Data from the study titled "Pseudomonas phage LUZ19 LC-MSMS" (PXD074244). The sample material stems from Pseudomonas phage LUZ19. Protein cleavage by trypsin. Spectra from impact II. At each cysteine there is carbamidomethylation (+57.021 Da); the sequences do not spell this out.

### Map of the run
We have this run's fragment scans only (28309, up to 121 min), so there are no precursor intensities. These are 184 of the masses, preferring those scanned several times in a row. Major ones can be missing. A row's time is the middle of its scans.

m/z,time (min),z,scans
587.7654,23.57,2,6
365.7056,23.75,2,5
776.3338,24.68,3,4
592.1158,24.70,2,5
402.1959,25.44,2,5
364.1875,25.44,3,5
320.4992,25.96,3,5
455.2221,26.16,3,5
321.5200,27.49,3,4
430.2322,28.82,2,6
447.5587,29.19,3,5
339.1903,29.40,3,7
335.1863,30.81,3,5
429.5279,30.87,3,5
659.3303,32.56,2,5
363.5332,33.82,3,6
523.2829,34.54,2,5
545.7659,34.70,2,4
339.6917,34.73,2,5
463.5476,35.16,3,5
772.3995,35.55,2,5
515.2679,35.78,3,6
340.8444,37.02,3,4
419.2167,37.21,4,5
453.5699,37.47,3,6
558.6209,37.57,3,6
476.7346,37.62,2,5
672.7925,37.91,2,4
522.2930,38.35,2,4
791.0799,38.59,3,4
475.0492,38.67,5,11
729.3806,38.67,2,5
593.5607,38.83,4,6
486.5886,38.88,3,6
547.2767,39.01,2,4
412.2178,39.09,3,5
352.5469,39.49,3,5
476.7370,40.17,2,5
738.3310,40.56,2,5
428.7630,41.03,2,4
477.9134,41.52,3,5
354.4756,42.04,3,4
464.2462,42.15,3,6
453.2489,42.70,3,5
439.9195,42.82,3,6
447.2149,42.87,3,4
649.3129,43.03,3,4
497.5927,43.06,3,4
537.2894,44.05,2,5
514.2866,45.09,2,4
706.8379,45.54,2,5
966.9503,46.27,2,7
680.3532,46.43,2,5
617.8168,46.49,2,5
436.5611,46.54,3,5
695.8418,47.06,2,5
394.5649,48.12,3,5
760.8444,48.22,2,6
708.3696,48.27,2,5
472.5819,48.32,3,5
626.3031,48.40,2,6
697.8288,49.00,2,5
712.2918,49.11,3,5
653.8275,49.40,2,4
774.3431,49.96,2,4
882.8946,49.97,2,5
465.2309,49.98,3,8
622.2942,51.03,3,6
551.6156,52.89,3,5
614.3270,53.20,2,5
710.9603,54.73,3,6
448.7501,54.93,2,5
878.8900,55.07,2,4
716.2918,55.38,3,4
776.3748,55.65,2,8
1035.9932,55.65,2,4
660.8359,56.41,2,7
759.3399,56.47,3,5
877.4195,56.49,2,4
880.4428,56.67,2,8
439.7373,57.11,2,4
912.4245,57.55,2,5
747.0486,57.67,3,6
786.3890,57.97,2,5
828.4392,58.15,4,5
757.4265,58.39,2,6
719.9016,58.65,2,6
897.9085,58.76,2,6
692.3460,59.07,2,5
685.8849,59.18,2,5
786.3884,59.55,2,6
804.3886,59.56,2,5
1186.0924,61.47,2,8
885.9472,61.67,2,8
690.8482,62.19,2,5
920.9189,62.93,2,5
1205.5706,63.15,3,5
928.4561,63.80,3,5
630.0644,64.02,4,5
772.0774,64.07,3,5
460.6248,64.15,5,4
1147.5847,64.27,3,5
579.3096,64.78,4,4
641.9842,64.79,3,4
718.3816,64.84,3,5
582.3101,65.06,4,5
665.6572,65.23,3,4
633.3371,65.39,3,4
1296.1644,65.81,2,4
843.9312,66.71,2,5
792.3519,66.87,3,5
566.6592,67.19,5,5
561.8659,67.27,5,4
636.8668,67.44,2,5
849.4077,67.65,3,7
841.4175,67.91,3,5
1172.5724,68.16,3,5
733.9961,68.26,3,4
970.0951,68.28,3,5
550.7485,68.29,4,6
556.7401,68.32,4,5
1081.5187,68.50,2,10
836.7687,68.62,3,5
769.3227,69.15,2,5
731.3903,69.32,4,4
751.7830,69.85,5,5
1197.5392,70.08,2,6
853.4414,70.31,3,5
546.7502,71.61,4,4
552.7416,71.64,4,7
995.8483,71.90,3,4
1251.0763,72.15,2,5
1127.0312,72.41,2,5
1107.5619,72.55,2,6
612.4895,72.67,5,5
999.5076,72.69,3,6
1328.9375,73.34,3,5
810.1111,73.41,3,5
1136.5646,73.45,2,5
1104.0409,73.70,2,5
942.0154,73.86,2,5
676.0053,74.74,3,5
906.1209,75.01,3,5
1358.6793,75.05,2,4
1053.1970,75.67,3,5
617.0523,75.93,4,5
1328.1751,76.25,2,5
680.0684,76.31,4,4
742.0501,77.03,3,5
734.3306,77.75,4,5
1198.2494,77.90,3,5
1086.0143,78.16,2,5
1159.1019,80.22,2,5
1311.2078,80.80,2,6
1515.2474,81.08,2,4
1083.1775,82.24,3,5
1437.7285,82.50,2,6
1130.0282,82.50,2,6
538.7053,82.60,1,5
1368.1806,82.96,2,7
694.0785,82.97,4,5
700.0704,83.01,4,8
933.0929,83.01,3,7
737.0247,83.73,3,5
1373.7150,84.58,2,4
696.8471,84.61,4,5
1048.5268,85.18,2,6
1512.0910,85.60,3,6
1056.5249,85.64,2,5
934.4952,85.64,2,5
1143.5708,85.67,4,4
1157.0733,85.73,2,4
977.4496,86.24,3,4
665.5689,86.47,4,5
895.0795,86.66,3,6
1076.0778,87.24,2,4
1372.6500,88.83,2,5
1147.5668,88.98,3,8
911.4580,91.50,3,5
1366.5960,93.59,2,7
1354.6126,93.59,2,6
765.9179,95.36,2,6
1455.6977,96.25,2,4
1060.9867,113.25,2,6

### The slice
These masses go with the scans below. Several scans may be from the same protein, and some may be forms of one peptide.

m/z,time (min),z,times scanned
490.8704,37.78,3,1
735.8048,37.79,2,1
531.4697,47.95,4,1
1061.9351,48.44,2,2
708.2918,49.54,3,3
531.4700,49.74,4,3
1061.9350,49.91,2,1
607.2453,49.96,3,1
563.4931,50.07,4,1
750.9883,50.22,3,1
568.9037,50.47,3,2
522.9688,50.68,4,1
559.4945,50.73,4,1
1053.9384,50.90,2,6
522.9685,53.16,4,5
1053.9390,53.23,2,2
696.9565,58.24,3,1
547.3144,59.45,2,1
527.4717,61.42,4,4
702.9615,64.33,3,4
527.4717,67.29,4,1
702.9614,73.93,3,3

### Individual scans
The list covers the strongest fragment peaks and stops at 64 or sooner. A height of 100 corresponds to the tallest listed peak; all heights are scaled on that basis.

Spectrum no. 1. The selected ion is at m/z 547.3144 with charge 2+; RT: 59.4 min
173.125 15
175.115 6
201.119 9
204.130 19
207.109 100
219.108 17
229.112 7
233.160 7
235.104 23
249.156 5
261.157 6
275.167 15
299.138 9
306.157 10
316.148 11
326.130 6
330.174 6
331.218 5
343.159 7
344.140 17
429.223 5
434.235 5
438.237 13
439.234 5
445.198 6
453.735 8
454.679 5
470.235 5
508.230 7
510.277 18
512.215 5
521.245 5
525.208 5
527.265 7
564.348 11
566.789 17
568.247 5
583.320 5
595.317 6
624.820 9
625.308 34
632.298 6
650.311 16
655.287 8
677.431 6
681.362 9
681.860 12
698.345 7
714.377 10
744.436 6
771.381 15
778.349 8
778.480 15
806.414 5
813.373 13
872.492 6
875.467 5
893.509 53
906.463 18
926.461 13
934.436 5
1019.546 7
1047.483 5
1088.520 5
Potential peptides:
#1 TVDTLLYLR (confidence 90%)
Protein: Major capsid protein (gp32, A9J7B7)
Matched peaks: 316.148 b3, 434.235 y3-NH3, 564.348 y4, 677.431 y5, 778.480 y6, 806.414 b7, 893.509 y7

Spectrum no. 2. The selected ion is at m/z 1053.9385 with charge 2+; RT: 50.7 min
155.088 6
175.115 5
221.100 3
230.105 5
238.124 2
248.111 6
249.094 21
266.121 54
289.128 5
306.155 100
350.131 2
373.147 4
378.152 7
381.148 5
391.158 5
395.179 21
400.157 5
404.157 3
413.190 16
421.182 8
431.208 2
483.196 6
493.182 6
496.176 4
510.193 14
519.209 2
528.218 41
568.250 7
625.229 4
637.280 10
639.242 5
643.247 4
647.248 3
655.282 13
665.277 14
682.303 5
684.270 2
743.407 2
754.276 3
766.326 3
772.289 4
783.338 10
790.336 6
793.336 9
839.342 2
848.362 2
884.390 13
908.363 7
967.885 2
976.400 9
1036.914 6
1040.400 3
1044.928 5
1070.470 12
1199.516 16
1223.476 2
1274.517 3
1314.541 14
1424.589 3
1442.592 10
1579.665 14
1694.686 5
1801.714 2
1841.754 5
Potential peptides:
#1 HQFDHQDEWTQSFDMR (confidence 99%)
Protein: Major capsid protein (gp32, A9J7B7)
Matched peaks: 248.111 b2-H2O, 249.094 b2-NH3, 266.121 b2, 289.128 y2-NH3, 306.155 y2, 350.131 int SFD, 381.148 int DHQ, 391.158 int QFD, 395.179 b3-H2O, 400.157 int FDH, 404.157 y3-NH3, 413.190 b3, 421.182 y3, 496.176 int DHQD, 510.193 b8-H2O²⁺, 519.209 b8²⁺, 528.218 b4, 568.250 y4, 637.280 y5-H2O, 655.282 y5, 665.277 b5, 766.326 y6-NH3, 783.338 y6, 790.336 y12²⁺, 793.336 b6, 839.342 y13-NH3²⁺, 884.390 y7, 908.363 b7, 976.400 y15-H2O²⁺, 1044.928 precursor-H2O²⁺, 1070.470 y8, 1199.516 y9, 1223.476 b9, 1314.541 y10, 1424.589 y11-H2O, 1442.592 y11, 1579.665 y12, 1694.686 y13, 1801.714 b14, 1841.754 y14

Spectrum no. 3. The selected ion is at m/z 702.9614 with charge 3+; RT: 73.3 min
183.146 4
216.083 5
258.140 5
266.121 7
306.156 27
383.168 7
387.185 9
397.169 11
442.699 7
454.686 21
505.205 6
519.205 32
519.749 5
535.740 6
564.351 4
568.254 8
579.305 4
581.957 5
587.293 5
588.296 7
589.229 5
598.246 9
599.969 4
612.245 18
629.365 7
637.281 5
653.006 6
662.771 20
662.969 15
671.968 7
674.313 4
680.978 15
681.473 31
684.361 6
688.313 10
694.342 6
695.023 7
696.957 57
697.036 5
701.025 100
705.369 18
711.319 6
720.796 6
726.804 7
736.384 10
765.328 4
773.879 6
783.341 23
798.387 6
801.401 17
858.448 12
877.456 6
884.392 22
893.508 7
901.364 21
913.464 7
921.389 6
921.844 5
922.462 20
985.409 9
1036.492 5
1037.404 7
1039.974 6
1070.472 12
The same neutral mass as scan 2, at another charge, but 23 min later. Recurring here: scan 2's b2, b8²⁺, y2, y4, y6, y7 and y8.
Potential peptides:
#1 HQFDHQDEWTQSFDMR (confidence 99%)
Protein: Major capsid protein (gp32, A9J7B7)
Matched peaks: 266.121 b2, 306.156 y2, 383.168 y6-H2O²⁺, 397.169 b6²⁺, 442.699 y7²⁺, 454.686 b7²⁺, 519.205 b8²⁺, 535.740 y8²⁺, 568.254 y4, 612.245 b9²⁺, 637.281 y5-H2O, 662.771 b10²⁺, 696.957 precursor-H2O³⁺, 726.804 b11²⁺, 765.328 y6-H2O, 783.341 y6, 884.392 y7, 901.364 b14²⁺, 921.389 y14²⁺, 985.409 y15²⁺, 1037.404 b8, 1070.472 y8

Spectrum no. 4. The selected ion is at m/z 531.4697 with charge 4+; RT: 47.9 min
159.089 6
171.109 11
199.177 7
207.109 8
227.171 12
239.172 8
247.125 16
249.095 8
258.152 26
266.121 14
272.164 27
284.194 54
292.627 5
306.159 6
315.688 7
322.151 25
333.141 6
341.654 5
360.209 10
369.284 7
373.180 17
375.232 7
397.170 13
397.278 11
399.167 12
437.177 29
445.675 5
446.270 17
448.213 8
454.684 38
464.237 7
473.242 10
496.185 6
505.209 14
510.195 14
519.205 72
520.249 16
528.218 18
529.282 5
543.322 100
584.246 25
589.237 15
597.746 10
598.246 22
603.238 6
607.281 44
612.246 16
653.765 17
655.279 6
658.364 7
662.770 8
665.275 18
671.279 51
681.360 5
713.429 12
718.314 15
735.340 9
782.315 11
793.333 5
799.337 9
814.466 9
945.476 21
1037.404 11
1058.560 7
Compared with scan 2, the neutral mass is about 15.99 Da heavier. Recurring here: that scan's b2, b4, b5, b6 and b8²⁺. Shifted by that mass: scan 2's y2 to 322.151, y3 to 437.177, y4 to 584.246, y5 to 671.279, y6 to 799.337.
Potential peptides:
#1 HQFDHQDEWTQSFDM[Oxidation]R (confidence 99%)
Protein: Major capsid protein (gp32, A9J7B7)
Matched peaks: 159.089 immonium W, 249.095 b2-NH3, 258.152 y2-CH4SO, 266.121 b2, 292.627 y4²⁺, 322.151 y2, 333.141 b5²⁺, 373.180 y3-CH4SO, 397.170 b6²⁺, 437.177 y3, 445.675 b7-H2O²⁺, 454.684 b7²⁺, 510.195 b8-H2O²⁺, 519.205 b8²⁺, 520.249 y4-CH4SO, 528.218 b4, 584.246 y4, 603.238 b9-H2O²⁺, 607.281 y5-CH4SO, 612.246 b9²⁺, 653.765 b10-H2O²⁺, 662.770 b10²⁺, 665.275 b5, 671.279 y5, 735.340 y6-CH4SO, 782.315 y6-NH3, 793.333 b6, 799.337 y6, 1037.404 b8

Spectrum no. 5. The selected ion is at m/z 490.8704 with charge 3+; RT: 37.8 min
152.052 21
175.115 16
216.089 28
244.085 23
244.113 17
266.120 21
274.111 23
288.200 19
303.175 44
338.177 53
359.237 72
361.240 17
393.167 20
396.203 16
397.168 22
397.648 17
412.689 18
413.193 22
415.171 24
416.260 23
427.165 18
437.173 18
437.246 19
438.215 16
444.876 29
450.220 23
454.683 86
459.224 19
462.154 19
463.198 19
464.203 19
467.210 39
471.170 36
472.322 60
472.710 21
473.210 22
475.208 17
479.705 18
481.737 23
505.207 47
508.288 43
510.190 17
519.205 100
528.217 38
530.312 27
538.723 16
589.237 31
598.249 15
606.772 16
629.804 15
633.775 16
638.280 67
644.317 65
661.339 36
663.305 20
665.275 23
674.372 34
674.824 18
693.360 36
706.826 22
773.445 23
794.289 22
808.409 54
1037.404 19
Against scan 3, this peptide measures about 636.27 Da lighter. Recurring here: that scan's b2, b6²⁺, b7²⁺, b8 and b8²⁺.
Potential peptides:
#1 HQFDHQDEWTQ (confidence 99%)
Protein: Major capsid protein (gp32, A9J7B7)
Matched peaks: 266.120 b2, 397.168 b6²⁺, 413.193 b3, 454.683 b7²⁺, 463.198 y7-H2O²⁺, 510.190 b8-H2O²⁺, 519.205 b8²⁺, 528.217 b4, 665.275 b5, 1037.404 b8

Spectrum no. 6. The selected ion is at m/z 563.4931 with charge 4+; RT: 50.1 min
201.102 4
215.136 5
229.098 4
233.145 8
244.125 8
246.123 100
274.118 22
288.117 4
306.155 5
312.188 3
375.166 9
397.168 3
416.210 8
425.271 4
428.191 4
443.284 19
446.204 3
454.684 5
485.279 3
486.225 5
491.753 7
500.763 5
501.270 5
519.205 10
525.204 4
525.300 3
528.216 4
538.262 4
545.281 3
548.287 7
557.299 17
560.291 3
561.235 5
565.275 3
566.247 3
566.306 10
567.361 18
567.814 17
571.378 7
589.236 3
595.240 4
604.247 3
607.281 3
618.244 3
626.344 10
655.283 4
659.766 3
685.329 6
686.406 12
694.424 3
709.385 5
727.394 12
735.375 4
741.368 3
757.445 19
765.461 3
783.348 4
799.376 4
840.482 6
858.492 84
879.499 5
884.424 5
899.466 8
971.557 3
Compared with scan 4, this peptide measures about 128.09 Da heavier. Recurring here: scan 4's b4, b6²⁺, b7²⁺ and b8²⁺. Moved by the same mass: scan 4's y3 to 565.275 (y4 here), y5 to 799.376 (y6 here).
Potential peptides:
#1 HQFDHQDEWTQSFDM[Oxidation]RK (confidence 90%)
Protein: Major capsid protein (gp32, A9J7B7)
Matched peaks: 397.168 b6²⁺, 454.684 b7²⁺, 519.205 b8²⁺, 528.216 b4, 565.275 y4, 735.375 y6-CH4SO, 799.376 y6

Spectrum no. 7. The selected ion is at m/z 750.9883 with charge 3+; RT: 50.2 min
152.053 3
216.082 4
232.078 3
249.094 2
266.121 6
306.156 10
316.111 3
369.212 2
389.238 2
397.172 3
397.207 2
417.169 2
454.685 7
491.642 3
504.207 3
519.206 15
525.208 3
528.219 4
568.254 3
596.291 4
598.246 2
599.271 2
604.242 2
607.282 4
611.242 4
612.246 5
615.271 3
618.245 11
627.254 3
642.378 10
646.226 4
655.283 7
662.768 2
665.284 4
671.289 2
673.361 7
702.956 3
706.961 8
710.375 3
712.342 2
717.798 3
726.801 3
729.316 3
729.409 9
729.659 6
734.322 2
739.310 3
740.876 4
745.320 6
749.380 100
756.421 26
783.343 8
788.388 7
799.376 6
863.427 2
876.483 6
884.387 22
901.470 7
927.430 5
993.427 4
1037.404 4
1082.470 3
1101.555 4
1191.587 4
The same neutral mass as scan 6, in a different charge state and at about the same time. Recurring here: that scan's b4, b6²⁺, b7²⁺, b8²⁺ and y6.
Potential peptides:
#1 HQFDHQDEWTQSFDM[Oxidation]RK (confidence 99%)
Protein: Major capsid protein (gp32, A9J7B7)
Matched peaks: 266.121 b2, 397.172 b6²⁺, 454.685 b7²⁺, 519.206 b8²⁺, 528.219 b4, 599.271 y9-NH3²⁺, 612.246 b9²⁺, 662.768 b10²⁺, 665.284 b5, 712.342 y5, 717.798 b11-H2O²⁺, 726.801 b11²⁺, 729.659 precursor-CH4SO³⁺, 745.320 precursor-NH3³⁺, 799.376 y6, 927.430 y7, 993.427 y15²⁺, 1037.404 b8

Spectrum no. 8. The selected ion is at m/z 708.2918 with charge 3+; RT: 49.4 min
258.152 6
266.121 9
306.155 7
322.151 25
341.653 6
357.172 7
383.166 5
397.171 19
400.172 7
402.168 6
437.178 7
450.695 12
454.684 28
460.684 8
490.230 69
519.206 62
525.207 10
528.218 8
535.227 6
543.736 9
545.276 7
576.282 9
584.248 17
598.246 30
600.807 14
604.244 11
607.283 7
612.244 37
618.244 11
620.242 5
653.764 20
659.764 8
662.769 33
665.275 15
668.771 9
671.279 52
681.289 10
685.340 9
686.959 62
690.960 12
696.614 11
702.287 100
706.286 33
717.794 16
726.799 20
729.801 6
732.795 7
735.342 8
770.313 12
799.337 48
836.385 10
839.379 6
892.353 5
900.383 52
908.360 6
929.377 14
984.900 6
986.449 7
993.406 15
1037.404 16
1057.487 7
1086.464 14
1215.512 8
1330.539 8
Same neutral mass as scan 4, in a different charge state. Shared peaks include scan 4's b8²⁺, b9²⁺, b10²⁺, y2, y3, y4, y5 and y6.
Potential peptides:
#1 HQFDHQDEWTQSFDM[Oxidation]R (confidence 99%)
Protein: Major capsid protein (gp32, A9J7B7)
Matched peaks: 266.121 b2, 322.151 y2, 397.171 b6²⁺, 400.172 y6²⁺, 437.178 y3, 450.695 y7²⁺, 454.684 b7²⁺, 519.206 b8²⁺, 528.218 b4, 535.227 y8-NH3²⁺, 543.736 y8²⁺, 584.248 y4, 607.283 y5-CH4SO, 612.244 b9²⁺, 653.764 b10-H2O²⁺, 662.769 b10²⁺, 665.275 b5, 671.279 y5, 686.959 precursor-CH4SO³⁺, 702.287 precursor-H2O³⁺, 717.794 b11-H2O²⁺, 726.799 b11²⁺, 729.801 y11²⁺, 735.342 y6-CH4SO, 770.313 b12²⁺, 799.337 y6, 836.385 y7-CH4SO, 892.353 b14-H2O²⁺, 900.383 y7, 908.360 b7, 929.377 y14²⁺, 984.900 y15-NH3²⁺, 993.406 y15²⁺, 1037.404 b8, 1086.464 y8, 1215.512 y9, 1330.539 y10

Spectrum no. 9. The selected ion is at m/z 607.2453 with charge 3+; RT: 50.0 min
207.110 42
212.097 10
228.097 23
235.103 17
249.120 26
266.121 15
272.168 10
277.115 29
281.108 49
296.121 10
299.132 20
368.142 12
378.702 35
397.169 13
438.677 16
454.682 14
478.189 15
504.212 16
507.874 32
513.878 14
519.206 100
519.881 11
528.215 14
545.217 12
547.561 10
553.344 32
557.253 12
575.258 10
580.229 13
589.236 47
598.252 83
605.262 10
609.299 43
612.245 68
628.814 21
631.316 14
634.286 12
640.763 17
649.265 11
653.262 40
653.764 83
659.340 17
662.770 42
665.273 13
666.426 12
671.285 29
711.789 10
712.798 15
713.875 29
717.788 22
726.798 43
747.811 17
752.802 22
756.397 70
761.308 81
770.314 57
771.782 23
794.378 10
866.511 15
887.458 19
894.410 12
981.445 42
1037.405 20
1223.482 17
Relative to scan 3, the neutral mass is about 287.15 Da lighter. Recurring here: that scan's b2, b6²⁺, b7²⁺, b8, b8²⁺, b9²⁺, b10²⁺ and b11²⁺. Moved by the same mass: that scan's y4 to 281.108 (y2 here).
Potential peptides:
#1 HQFDHQDEWTQSFD (confidence 99%)
Protein: Major capsid protein (gp32, A9J7B7)
Matched peaks: 266.121 b2, 281.108 y2, 368.142 y3, 397.169 b6²⁺, 454.682 b7²⁺, 478.189 y4-H2O, 519.206 b8²⁺, 528.215 b4, 580.229 y5-NH3, 612.245 b9²⁺, 653.764 b10-H2O²⁺, 662.770 b10²⁺, 665.273 b5, 717.788 b11-H2O²⁺, 726.798 b11²⁺, 761.308 b12-H2O²⁺, 770.314 b12²⁺, 1037.405 b8, 1223.482 b9

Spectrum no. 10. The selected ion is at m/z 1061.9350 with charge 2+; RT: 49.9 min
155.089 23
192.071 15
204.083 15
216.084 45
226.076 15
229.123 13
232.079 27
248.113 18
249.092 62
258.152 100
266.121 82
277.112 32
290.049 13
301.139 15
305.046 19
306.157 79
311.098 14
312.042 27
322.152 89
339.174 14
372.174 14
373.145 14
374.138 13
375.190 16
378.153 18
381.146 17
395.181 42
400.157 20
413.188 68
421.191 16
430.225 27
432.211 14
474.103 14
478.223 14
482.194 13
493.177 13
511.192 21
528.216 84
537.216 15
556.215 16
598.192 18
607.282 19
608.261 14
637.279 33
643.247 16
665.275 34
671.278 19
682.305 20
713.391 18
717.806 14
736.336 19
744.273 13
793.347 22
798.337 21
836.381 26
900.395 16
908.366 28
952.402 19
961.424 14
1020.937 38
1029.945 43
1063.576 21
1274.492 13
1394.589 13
The same neutral mass as scan 8, at another charge. Shared peaks include that scan's b2, b4, b5, b7, y2, y5 and y7.
Potential peptides:
#1 HQFDHQDEWTQSFDM[Oxidation]R (confidence 99%)
Protein: Major capsid protein (gp32, A9J7B7)
Matched peaks: 248.113 b2-H2O, 266.121 b2, 322.152 y2, 395.181 b3-H2O, 400.157 int FDH, 413.188 b3, 511.192 b4-NH3, 528.216 b4, 607.282 y5-CH4SO, 608.261 y9²⁺, 637.279 a5, 665.275 b5, 671.278 y5, 717.806 b11-H2O²⁺, 793.347 b6, 798.337 y12²⁺, 836.381 y7-CH4SO, 900.395 y7, 908.366 b7, 1394.589 y11-CH4SO

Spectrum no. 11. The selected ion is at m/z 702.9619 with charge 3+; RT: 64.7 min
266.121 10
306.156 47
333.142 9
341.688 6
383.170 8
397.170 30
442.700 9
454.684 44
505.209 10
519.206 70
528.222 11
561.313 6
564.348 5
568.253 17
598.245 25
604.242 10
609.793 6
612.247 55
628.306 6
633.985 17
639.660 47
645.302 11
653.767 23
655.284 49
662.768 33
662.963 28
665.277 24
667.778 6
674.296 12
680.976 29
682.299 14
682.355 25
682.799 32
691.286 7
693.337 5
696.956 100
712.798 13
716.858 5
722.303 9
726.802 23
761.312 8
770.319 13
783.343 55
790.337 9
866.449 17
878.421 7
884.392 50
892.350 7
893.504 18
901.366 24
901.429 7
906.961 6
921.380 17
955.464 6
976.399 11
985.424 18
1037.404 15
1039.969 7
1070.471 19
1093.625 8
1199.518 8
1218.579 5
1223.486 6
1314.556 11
Same neutral mass as scan 2, in a different charge state, but 14 min later. Shared peaks include scan 2's y4, y5, y6, y7, y8, y9, y10 and y12²⁺.
Potential peptides:
#1 HQFDHQDEWTQSFDMR (confidence 99%)
Protein: Major capsid protein (gp32, A9J7B7)
Matched peaks: 266.121 b2, 306.156 y2, 333.142 b5²⁺, 383.170 y6-H2O²⁺, 397.170 b6²⁺, 442.700 y7²⁺, 454.684 b7²⁺, 519.206 b8²⁺, 528.222 b4, 568.253 y4, 612.247 b9²⁺, 653.767 b10-H2O²⁺, 655.284 y5, 662.768 b10²⁺, 665.277 b5, 696.956 precursor-H2O³⁺, 712.798 y11-H2O²⁺, 726.802 b11²⁺, 761.312 b12-H2O²⁺, 770.319 b12²⁺, 783.343 y6, 790.337 y12²⁺, 884.392 y7, 892.350 b14-H2O²⁺, 901.366 b14²⁺, 921.380 y14²⁺, 976.399 y15-H2O²⁺, 985.424 y15²⁺, 1037.404 b8, 1070.471 y8, 1199.518 y9, 1223.486 b9, 1314.556 y10

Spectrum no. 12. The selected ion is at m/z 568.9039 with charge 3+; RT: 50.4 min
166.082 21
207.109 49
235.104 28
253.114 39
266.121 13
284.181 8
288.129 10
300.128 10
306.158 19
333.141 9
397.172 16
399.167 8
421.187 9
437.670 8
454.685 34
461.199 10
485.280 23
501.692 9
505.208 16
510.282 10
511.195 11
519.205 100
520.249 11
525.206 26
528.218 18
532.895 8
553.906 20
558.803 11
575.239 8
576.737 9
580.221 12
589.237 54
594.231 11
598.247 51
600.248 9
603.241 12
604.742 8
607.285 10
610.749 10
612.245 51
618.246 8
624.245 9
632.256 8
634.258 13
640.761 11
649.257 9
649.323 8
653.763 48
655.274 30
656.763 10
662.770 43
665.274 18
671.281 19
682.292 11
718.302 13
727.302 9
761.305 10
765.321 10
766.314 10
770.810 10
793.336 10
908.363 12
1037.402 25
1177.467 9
Relative to scan 9, this peptide measures about 115.02 Da lighter. The peaks in common include scan 9's b4, b5, b6²⁺, b7²⁺, b8, b8²⁺, b9²⁺ and b10²⁺. Shifted by that mass: scan 9's y3 to 253.114 (y2 here).
Potential peptides:
#1 HQFDHQDEWTQSF (confidence 99%)
Protein: Major capsid protein (gp32, A9J7B7)
Matched peaks: 235.104 y2-H2O, 253.114 y2, 266.121 b2, 333.141 b5²⁺, 397.172 b6²⁺, 454.685 b7²⁺, 511.195 b4-NH3, 519.205 b8²⁺, 528.218 b4, 603.241 b9-H2O²⁺, 612.245 b9²⁺, 653.763 b10-H2O²⁺, 662.770 b10²⁺, 665.274 b5, 761.305 b12-H2O²⁺, 793.336 b6, 908.363 b7, 1037.402 b8

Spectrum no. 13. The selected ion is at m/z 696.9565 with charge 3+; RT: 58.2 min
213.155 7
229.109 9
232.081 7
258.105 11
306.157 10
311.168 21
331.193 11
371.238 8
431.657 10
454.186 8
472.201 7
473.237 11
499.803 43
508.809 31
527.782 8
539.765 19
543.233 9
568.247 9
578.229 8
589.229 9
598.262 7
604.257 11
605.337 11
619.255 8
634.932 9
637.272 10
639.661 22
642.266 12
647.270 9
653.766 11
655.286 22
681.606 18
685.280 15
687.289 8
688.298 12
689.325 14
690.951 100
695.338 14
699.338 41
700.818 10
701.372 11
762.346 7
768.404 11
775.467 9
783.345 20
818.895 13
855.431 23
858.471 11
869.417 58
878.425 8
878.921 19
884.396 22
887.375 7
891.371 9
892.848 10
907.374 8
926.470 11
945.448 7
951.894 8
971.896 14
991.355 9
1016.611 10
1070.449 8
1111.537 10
Potential peptides:
#1 HQFD[Dehydrated]HQDEWTQSFDMR (confidence 25%)
#2 HQFDHQD[Dehydrated]EWTQSFDMR (confidence 10%)
Protein: Major capsid protein (gp32, A9J7B7), if the peptide is right
Matched peaks for the leading candidate: 306.157 y2, 568.247 y4, 637.272 y5-H2O, 647.270 b5, 653.766 b10²⁺, 655.286 y5, 690.951 precursor-H2O³⁺, 783.345 y6, 884.396 y7

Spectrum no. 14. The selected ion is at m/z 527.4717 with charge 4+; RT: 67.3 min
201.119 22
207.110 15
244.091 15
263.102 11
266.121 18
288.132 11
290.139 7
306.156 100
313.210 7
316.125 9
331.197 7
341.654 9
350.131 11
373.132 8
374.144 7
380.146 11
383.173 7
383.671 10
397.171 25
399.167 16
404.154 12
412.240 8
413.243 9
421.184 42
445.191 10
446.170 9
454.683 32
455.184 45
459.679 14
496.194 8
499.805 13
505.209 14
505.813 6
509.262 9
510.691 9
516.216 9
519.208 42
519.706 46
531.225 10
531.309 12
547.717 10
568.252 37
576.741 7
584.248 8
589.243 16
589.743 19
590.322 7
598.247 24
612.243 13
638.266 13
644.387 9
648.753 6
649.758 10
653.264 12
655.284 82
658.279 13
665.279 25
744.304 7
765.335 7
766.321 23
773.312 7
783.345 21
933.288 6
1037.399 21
Same neutral mass as scan 3, in a different charge state, but 6 min earlier. The peaks in common include that scan's b6²⁺, b7²⁺, b8, b8²⁺, b9²⁺, y2, y4 and y6.
Potential peptides:
#1 HQFDHQDEWTQSFDMR (confidence 99%)
Protein: Major capsid protein (gp32, A9J7B7)
Matched peaks: 244.091 int QD, 263.102 int FD, 266.121 b2, 288.132 int WT, 306.156 y2, 316.125 int EW, 350.131 int SFD, 373.132 int QDE, 383.173 y6-H2O²⁺, 397.171 b6²⁺, 404.154 y3-NH3, 421.184 y3, 446.170 b7-NH3²⁺, 454.683 b7²⁺, 510.691 b8-NH3²⁺, 519.208 b8²⁺, 519.706 b8²⁺ M+1, 568.252 y4, 612.243 b9²⁺, 638.266 y5-NH3, 655.284 y5, 665.279 b5, 765.335 y6-H2O, 766.321 y6-NH3, 783.345 y6, 1037.399 b8

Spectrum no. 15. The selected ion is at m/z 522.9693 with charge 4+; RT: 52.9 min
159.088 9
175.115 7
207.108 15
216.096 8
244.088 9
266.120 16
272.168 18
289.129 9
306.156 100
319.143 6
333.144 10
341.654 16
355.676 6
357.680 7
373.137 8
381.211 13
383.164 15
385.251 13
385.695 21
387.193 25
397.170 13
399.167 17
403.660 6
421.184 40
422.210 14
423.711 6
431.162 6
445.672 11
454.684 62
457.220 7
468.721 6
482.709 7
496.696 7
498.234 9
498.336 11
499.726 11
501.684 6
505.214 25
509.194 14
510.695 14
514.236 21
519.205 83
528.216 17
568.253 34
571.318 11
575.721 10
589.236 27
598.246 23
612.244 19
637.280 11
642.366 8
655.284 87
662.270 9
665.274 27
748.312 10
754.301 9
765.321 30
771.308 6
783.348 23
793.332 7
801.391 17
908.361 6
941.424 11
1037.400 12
Potential peptides: not identified

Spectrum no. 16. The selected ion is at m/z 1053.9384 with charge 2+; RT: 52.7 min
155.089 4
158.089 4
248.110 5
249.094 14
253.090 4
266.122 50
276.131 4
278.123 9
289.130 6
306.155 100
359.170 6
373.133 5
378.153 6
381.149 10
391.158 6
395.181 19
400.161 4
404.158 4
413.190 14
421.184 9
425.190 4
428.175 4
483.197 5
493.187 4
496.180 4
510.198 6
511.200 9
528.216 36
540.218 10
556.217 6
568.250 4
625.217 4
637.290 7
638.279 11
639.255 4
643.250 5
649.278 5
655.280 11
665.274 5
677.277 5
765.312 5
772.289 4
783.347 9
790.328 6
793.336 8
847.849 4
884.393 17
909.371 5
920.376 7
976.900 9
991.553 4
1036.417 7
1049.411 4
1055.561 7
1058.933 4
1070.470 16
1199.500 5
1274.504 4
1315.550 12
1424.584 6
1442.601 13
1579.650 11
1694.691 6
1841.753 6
The same neutral mass as scan 3, at another charge, but 21 min earlier. The peaks in common include that scan's b2, y2, y4, y6, y7 and y8.
Potential peptides:
#1 HQFDHQDEWTQSFDMR (confidence 99%)
Protein: Major capsid protein (gp32, A9J7B7)
Matched peaks: 158.089 y1-NH3, 248.110 b2-H2O, 249.094 b2-NH3, 253.090 int DH, 266.122 b2, 276.131 int QF, 289.130 y2-NH3, 306.155 y2, 373.133 int QDE, 381.149 int DHQ, 391.158 int QFD, 395.181 b3-H2O, 400.161 int FDH, 404.158 y3-NH3, 413.190 b3, 421.184 y3, 496.180 int DHQD, 510.198 b8-H2O²⁺, 511.200 b4-NH3, 528.216 b4, 568.250 y4, 655.280 y5, 665.274 b5, 783.347 y6, 790.328 y12²⁺, 793.336 b6, 847.849 y13²⁺, 884.393 y7, 976.900 y15-NH3²⁺, 1070.470 y8, 1199.500 y9, 1424.584 y11-H2O, 1442.601 y11, 1579.650 y12, 1694.691 y13, 1841.753 y14

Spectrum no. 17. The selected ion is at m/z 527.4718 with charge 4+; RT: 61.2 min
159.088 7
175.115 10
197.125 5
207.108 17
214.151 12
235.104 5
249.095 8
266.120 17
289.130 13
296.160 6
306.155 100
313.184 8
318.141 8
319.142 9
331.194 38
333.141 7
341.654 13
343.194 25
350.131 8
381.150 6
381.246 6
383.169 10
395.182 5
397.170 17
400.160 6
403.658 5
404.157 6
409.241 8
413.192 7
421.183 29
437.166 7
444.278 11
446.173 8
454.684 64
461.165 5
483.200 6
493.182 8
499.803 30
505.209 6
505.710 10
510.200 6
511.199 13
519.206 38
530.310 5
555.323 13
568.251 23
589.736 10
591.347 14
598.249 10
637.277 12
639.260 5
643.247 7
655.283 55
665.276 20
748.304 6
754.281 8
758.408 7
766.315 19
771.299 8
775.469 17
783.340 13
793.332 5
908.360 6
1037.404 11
The same precursor as scan 14, but 6 min earlier. The peaks in common include that scan's b7²⁺, b8, b8²⁺, y2, y3, y4, y5 and y6.
Potential peptides:
#1 HQFDHQDEWTQSFDMR (confidence 99%)
Protein: Major capsid protein (gp32, A9J7B7)
Matched peaks: 159.088 immonium W, 175.115 y1, 249.095 b2-NH3, 289.130 y2-NH3, 306.155 y2, 319.142 y5-H2O²⁺, 333.141 b5²⁺, 350.131 int SFD, 381.150 int DHQ, 383.169 y6-H2O²⁺, 395.182 b3-H2O, 397.170 b6²⁺, 400.160 int FDH, 404.157 y3-NH3, 413.192 b3, 421.183 y3, 446.173 b7-NH3²⁺, 454.684 b7²⁺, 519.206 b8²⁺, 568.251 y4, 637.277 y5-H2O, 655.283 y5, 665.276 b5, 766.315 y6-NH3, 783.340 y6, 793.332 b6, 908.360 b7, 1037.404 b8

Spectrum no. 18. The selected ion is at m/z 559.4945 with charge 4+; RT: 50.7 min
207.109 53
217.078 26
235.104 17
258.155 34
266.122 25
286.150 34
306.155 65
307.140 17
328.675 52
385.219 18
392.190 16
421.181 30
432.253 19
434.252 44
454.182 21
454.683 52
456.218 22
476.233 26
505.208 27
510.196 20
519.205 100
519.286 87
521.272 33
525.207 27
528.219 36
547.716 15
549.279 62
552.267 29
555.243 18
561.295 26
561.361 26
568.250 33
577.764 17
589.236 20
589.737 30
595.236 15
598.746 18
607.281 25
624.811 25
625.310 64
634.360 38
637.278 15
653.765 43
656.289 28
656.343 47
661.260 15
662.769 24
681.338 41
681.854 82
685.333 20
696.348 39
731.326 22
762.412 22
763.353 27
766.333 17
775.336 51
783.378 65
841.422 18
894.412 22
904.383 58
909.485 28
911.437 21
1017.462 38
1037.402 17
Compared with scan 7, the neutral mass is about 15.99 Da lighter. Recurring here: scan 7's b2, b4, b7²⁺, b8, b8²⁺ and b10²⁺. Moved by the same mass: scan 7's y5 to 696.348, y6 to 783.378, y7 to 911.437.
Potential peptides:
#1 HQFDHQDEWTQSFDMRK (confidence 99%)
Protein: Major capsid protein (gp32, A9J7B7)
Matched peaks: 266.122 b2, 392.190 y6²⁺, 434.252 y3, 454.683 b7²⁺, 456.218 y7²⁺, 510.196 b8-H2O²⁺, 519.205 b8²⁺, 528.219 b4, 549.279 y4, 555.243 precursor-NH3⁴⁺, 653.765 b10-H2O²⁺, 662.769 b10²⁺, 696.348 y5, 783.378 y6, 894.412 y7-NH3, 911.437 y7, 1037.402 b8

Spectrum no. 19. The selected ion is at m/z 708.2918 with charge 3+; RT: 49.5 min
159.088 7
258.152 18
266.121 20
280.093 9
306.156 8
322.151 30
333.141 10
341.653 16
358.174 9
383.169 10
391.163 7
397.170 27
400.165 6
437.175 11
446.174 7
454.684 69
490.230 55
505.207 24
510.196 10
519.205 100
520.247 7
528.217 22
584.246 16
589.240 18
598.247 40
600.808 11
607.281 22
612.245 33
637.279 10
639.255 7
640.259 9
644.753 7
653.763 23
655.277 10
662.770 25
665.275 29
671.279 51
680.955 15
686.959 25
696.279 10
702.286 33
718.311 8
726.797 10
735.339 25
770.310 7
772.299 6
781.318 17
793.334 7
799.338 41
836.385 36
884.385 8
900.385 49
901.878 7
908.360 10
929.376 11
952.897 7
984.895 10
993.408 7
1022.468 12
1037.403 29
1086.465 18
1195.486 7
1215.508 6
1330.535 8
Same precursor as scan 8 and at about the same time. Shared peaks include that scan's y5, y6, y7, y8, y9, y10, y14²⁺ and y15²⁺.
Potential peptides:
#1 HQFDHQDEWTQSFDM[Oxidation]R (confidence 99%)
Protein: Major capsid protein (gp32, A9J7B7)
Matched peaks: 266.121 b2, 322.151 y2, 333.141 b5²⁺, 391.163 y6-H2O²⁺, 397.170 b6²⁺, 437.175 y3, 446.174 b7-NH3²⁺, 454.684 b7²⁺, 510.196 b8-H2O²⁺, 519.205 b8²⁺, 520.247 y4-CH4SO, 528.217 b4, 584.246 y4, 607.281 y5-CH4SO, 612.245 b9²⁺, 637.279 a5, 653.763 b10-H2O²⁺, 662.770 b10²⁺, 665.275 b5, 671.279 y5, 686.959 precursor-CH4SO³⁺, 702.286 precursor-H2O³⁺, 726.797 b11²⁺, 735.339 y6-CH4SO, 770.310 b12²⁺, 793.334 b6, 799.338 y6, 836.385 y7-CH4SO, 900.385 y7, 908.360 b7, 929.376 y14²⁺, 984.895 y15-NH3²⁺, 993.408 y15²⁺, 1022.468 y8-CH4SO, 1037.403 b8, 1086.465 y8, 1215.508 y9, 1330.535 y10

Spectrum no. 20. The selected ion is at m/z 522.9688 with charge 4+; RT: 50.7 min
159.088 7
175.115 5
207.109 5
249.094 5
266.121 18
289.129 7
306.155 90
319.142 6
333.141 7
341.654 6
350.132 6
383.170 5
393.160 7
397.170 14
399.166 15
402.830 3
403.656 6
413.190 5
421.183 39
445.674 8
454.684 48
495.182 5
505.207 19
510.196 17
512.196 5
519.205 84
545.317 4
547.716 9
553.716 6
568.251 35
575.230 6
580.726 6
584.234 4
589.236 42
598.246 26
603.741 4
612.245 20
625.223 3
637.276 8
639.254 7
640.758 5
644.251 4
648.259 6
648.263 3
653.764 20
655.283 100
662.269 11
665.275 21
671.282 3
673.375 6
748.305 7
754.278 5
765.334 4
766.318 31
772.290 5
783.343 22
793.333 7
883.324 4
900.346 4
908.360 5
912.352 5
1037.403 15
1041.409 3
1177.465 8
Potential peptides: none found

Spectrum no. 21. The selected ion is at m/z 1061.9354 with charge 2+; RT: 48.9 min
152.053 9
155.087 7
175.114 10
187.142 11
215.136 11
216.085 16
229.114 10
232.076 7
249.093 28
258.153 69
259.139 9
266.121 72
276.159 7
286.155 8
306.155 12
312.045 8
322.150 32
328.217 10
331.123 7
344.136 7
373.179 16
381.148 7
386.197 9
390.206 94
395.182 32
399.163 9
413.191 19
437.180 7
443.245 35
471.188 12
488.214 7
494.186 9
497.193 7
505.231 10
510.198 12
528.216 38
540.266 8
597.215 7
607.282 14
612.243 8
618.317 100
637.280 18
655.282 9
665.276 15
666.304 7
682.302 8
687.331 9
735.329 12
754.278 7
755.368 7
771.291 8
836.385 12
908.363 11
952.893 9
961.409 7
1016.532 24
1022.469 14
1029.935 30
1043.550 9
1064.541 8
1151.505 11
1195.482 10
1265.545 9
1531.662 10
The same precursor as scan 10. The peaks in common include that scan's b2, b3, b4, b5, b7 and y2.
Potential peptides:
#1 HQFDHQDEWTQSFDM[Oxidation]R (confidence 99%)
Protein: Major capsid protein (gp32, A9J7B7)
Matched peaks: 249.093 b2-NH3, 258.153 y2-CH4SO, 266.121 b2, 322.150 y2, 373.179 y3-CH4SO, 381.148 int DHQ, 395.182 b3-H2O, 413.191 b3, 437.180 y3, 510.198 b8-H2O²⁺, 528.216 b4, 607.282 y5-CH4SO, 612.243 b9²⁺, 637.280 a5, 665.276 b5, 836.385 y7-CH4SO, 908.363 b7, 1022.469 y8-CH4SO, 1029.935 precursor-CH4SO²⁺, 1151.505 y9-CH4SO

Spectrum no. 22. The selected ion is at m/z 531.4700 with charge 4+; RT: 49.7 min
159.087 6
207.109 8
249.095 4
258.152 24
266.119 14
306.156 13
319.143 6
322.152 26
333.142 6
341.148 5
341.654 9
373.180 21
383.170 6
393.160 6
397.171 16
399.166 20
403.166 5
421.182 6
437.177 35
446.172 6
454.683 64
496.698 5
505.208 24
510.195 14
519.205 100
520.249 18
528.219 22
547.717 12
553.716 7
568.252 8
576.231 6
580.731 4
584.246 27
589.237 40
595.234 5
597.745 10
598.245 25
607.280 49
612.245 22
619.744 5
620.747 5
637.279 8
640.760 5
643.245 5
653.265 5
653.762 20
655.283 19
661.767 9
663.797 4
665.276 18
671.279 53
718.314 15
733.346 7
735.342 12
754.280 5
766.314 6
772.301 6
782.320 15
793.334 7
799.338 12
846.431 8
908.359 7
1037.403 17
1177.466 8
Same precursor as scan 4, but 2 min later. The peaks in common include scan 4's b8, b8²⁺, b9²⁺, y2, y3, y4, y5 and y6.
Potential peptides:
#1 HQFDHQDEWTQSFDM[Oxidation]R (confidence 99%)
Protein: Major capsid protein (gp32, A9J7B7)
Matched peaks: 249.095 b2-NH3, 322.152 y2, 333.142 b5²⁺, 373.180 y3-CH4SO, 397.171 b6²⁺, 437.177 y3, 446.172 b7-NH3²⁺, 454.683 b7²⁺, 510.195 b8-H2O²⁺, 519.205 b8²⁺, 520.249 y4-CH4SO, 528.219 b4, 584.246 y4, 607.280 y5-CH4SO, 612.245 b9²⁺, 637.279 a5, 653.265 y5-H2O, 653.762 b10-H2O²⁺, 665.276 b5, 671.279 y5, 735.342 y6-CH4SO, 793.334 b6, 799.338 y6, 908.359 b7, 1037.403 b8

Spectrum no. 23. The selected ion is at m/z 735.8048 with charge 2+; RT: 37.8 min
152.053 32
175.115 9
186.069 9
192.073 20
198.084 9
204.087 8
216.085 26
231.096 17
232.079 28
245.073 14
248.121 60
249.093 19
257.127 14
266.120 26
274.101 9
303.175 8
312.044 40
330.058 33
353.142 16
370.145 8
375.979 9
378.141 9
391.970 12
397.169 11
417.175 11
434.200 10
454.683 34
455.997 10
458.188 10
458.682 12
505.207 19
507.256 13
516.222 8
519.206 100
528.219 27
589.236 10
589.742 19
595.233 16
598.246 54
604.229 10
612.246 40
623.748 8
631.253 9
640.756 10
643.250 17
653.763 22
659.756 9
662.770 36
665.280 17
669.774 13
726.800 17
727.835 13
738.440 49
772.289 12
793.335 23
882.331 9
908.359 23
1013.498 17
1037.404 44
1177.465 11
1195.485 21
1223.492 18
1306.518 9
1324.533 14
Same neutral mass as scan 5, in a different charge state and at about the same time. Shared peaks include that scan's b2, b4, b5, b6²⁺, b7²⁺, b8 and b8²⁺.
Potential peptides:
#1 HQFDHQDEWTQ (confidence 99%)
Protein: Major capsid protein (gp32, A9J7B7)
Matched peaks: 231.096 y2-NH3, 248.121 y2, 266.120 b2, 397.169 b6²⁺, 417.175 y3-NH3, 434.200 y3, 454.683 b7²⁺, 519.206 b8²⁺, 528.219 b4, 612.246 b9²⁺, 653.763 b10-H2O²⁺, 662.770 b10²⁺, 665.280 b5, 726.800 precursor-H2O²⁺, 793.335 b6, 908.359 b7, 1037.404 b8, 1195.485 a9, 1223.492 b9, 1306.518 b10-H2O, 1324.533 b10

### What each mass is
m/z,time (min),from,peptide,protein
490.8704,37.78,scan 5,HQFDHQDEWTQ,gp32
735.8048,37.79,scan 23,HQFDHQDEWTQ,gp32
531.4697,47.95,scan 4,HQFDHQDEWTQSFDM[Oxidation]R,gp32
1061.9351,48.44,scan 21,HQFDHQDEWTQSFDM[Oxidation]R,gp32
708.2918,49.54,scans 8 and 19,HQFDHQDEWTQSFDM[Oxidation]R,gp32
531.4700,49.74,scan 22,HQFDHQDEWTQSFDM[Oxidation]R,gp32
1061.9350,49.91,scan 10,HQFDHQDEWTQSFDM[Oxidation]R,gp32
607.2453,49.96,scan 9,HQFDHQDEWTQSFD,gp32
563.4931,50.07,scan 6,HQFDHQDEWTQSFDM[Oxidation]RK,gp32
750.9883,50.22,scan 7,HQFDHQDEWTQSFDM[Oxidation]RK,gp32
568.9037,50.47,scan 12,HQFDHQDEWTQSF,gp32
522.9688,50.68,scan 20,unlabelled,-
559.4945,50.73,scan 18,HQFDHQDEWTQSFDMRK,gp32
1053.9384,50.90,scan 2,HQFDHQDEWTQSFDMR,gp32
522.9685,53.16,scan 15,unlabelled,-
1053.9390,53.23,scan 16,HQFDHQDEWTQSFDMR,gp32
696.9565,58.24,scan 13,HQFD[Dehydrated]HQDEWTQSFDMR (only a guess),"gp32, if the peptide is right"
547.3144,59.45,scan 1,TVDTLLYLR,gp32
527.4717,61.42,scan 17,HQFDHQDEWTQSFDMR,gp32
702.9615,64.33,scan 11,HQFDHQDEWTQSFDMR,gp32
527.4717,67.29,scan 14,HQFDHQDEWTQSFDMR,gp32
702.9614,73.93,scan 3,HQFDHQDEWTQSFDMR,gp32

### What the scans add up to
- Scans 1, 2, 3, 4, 5, 6, 7, 8, 9, 10, 11, 12, 14, 16, 17, 18, 19, 21, 22 and 23: 6 peptides of Major capsid protein (gp32, A9J7B7). These scans cover residues 87-112 of its 335 residues. Scan 13 may belong here too.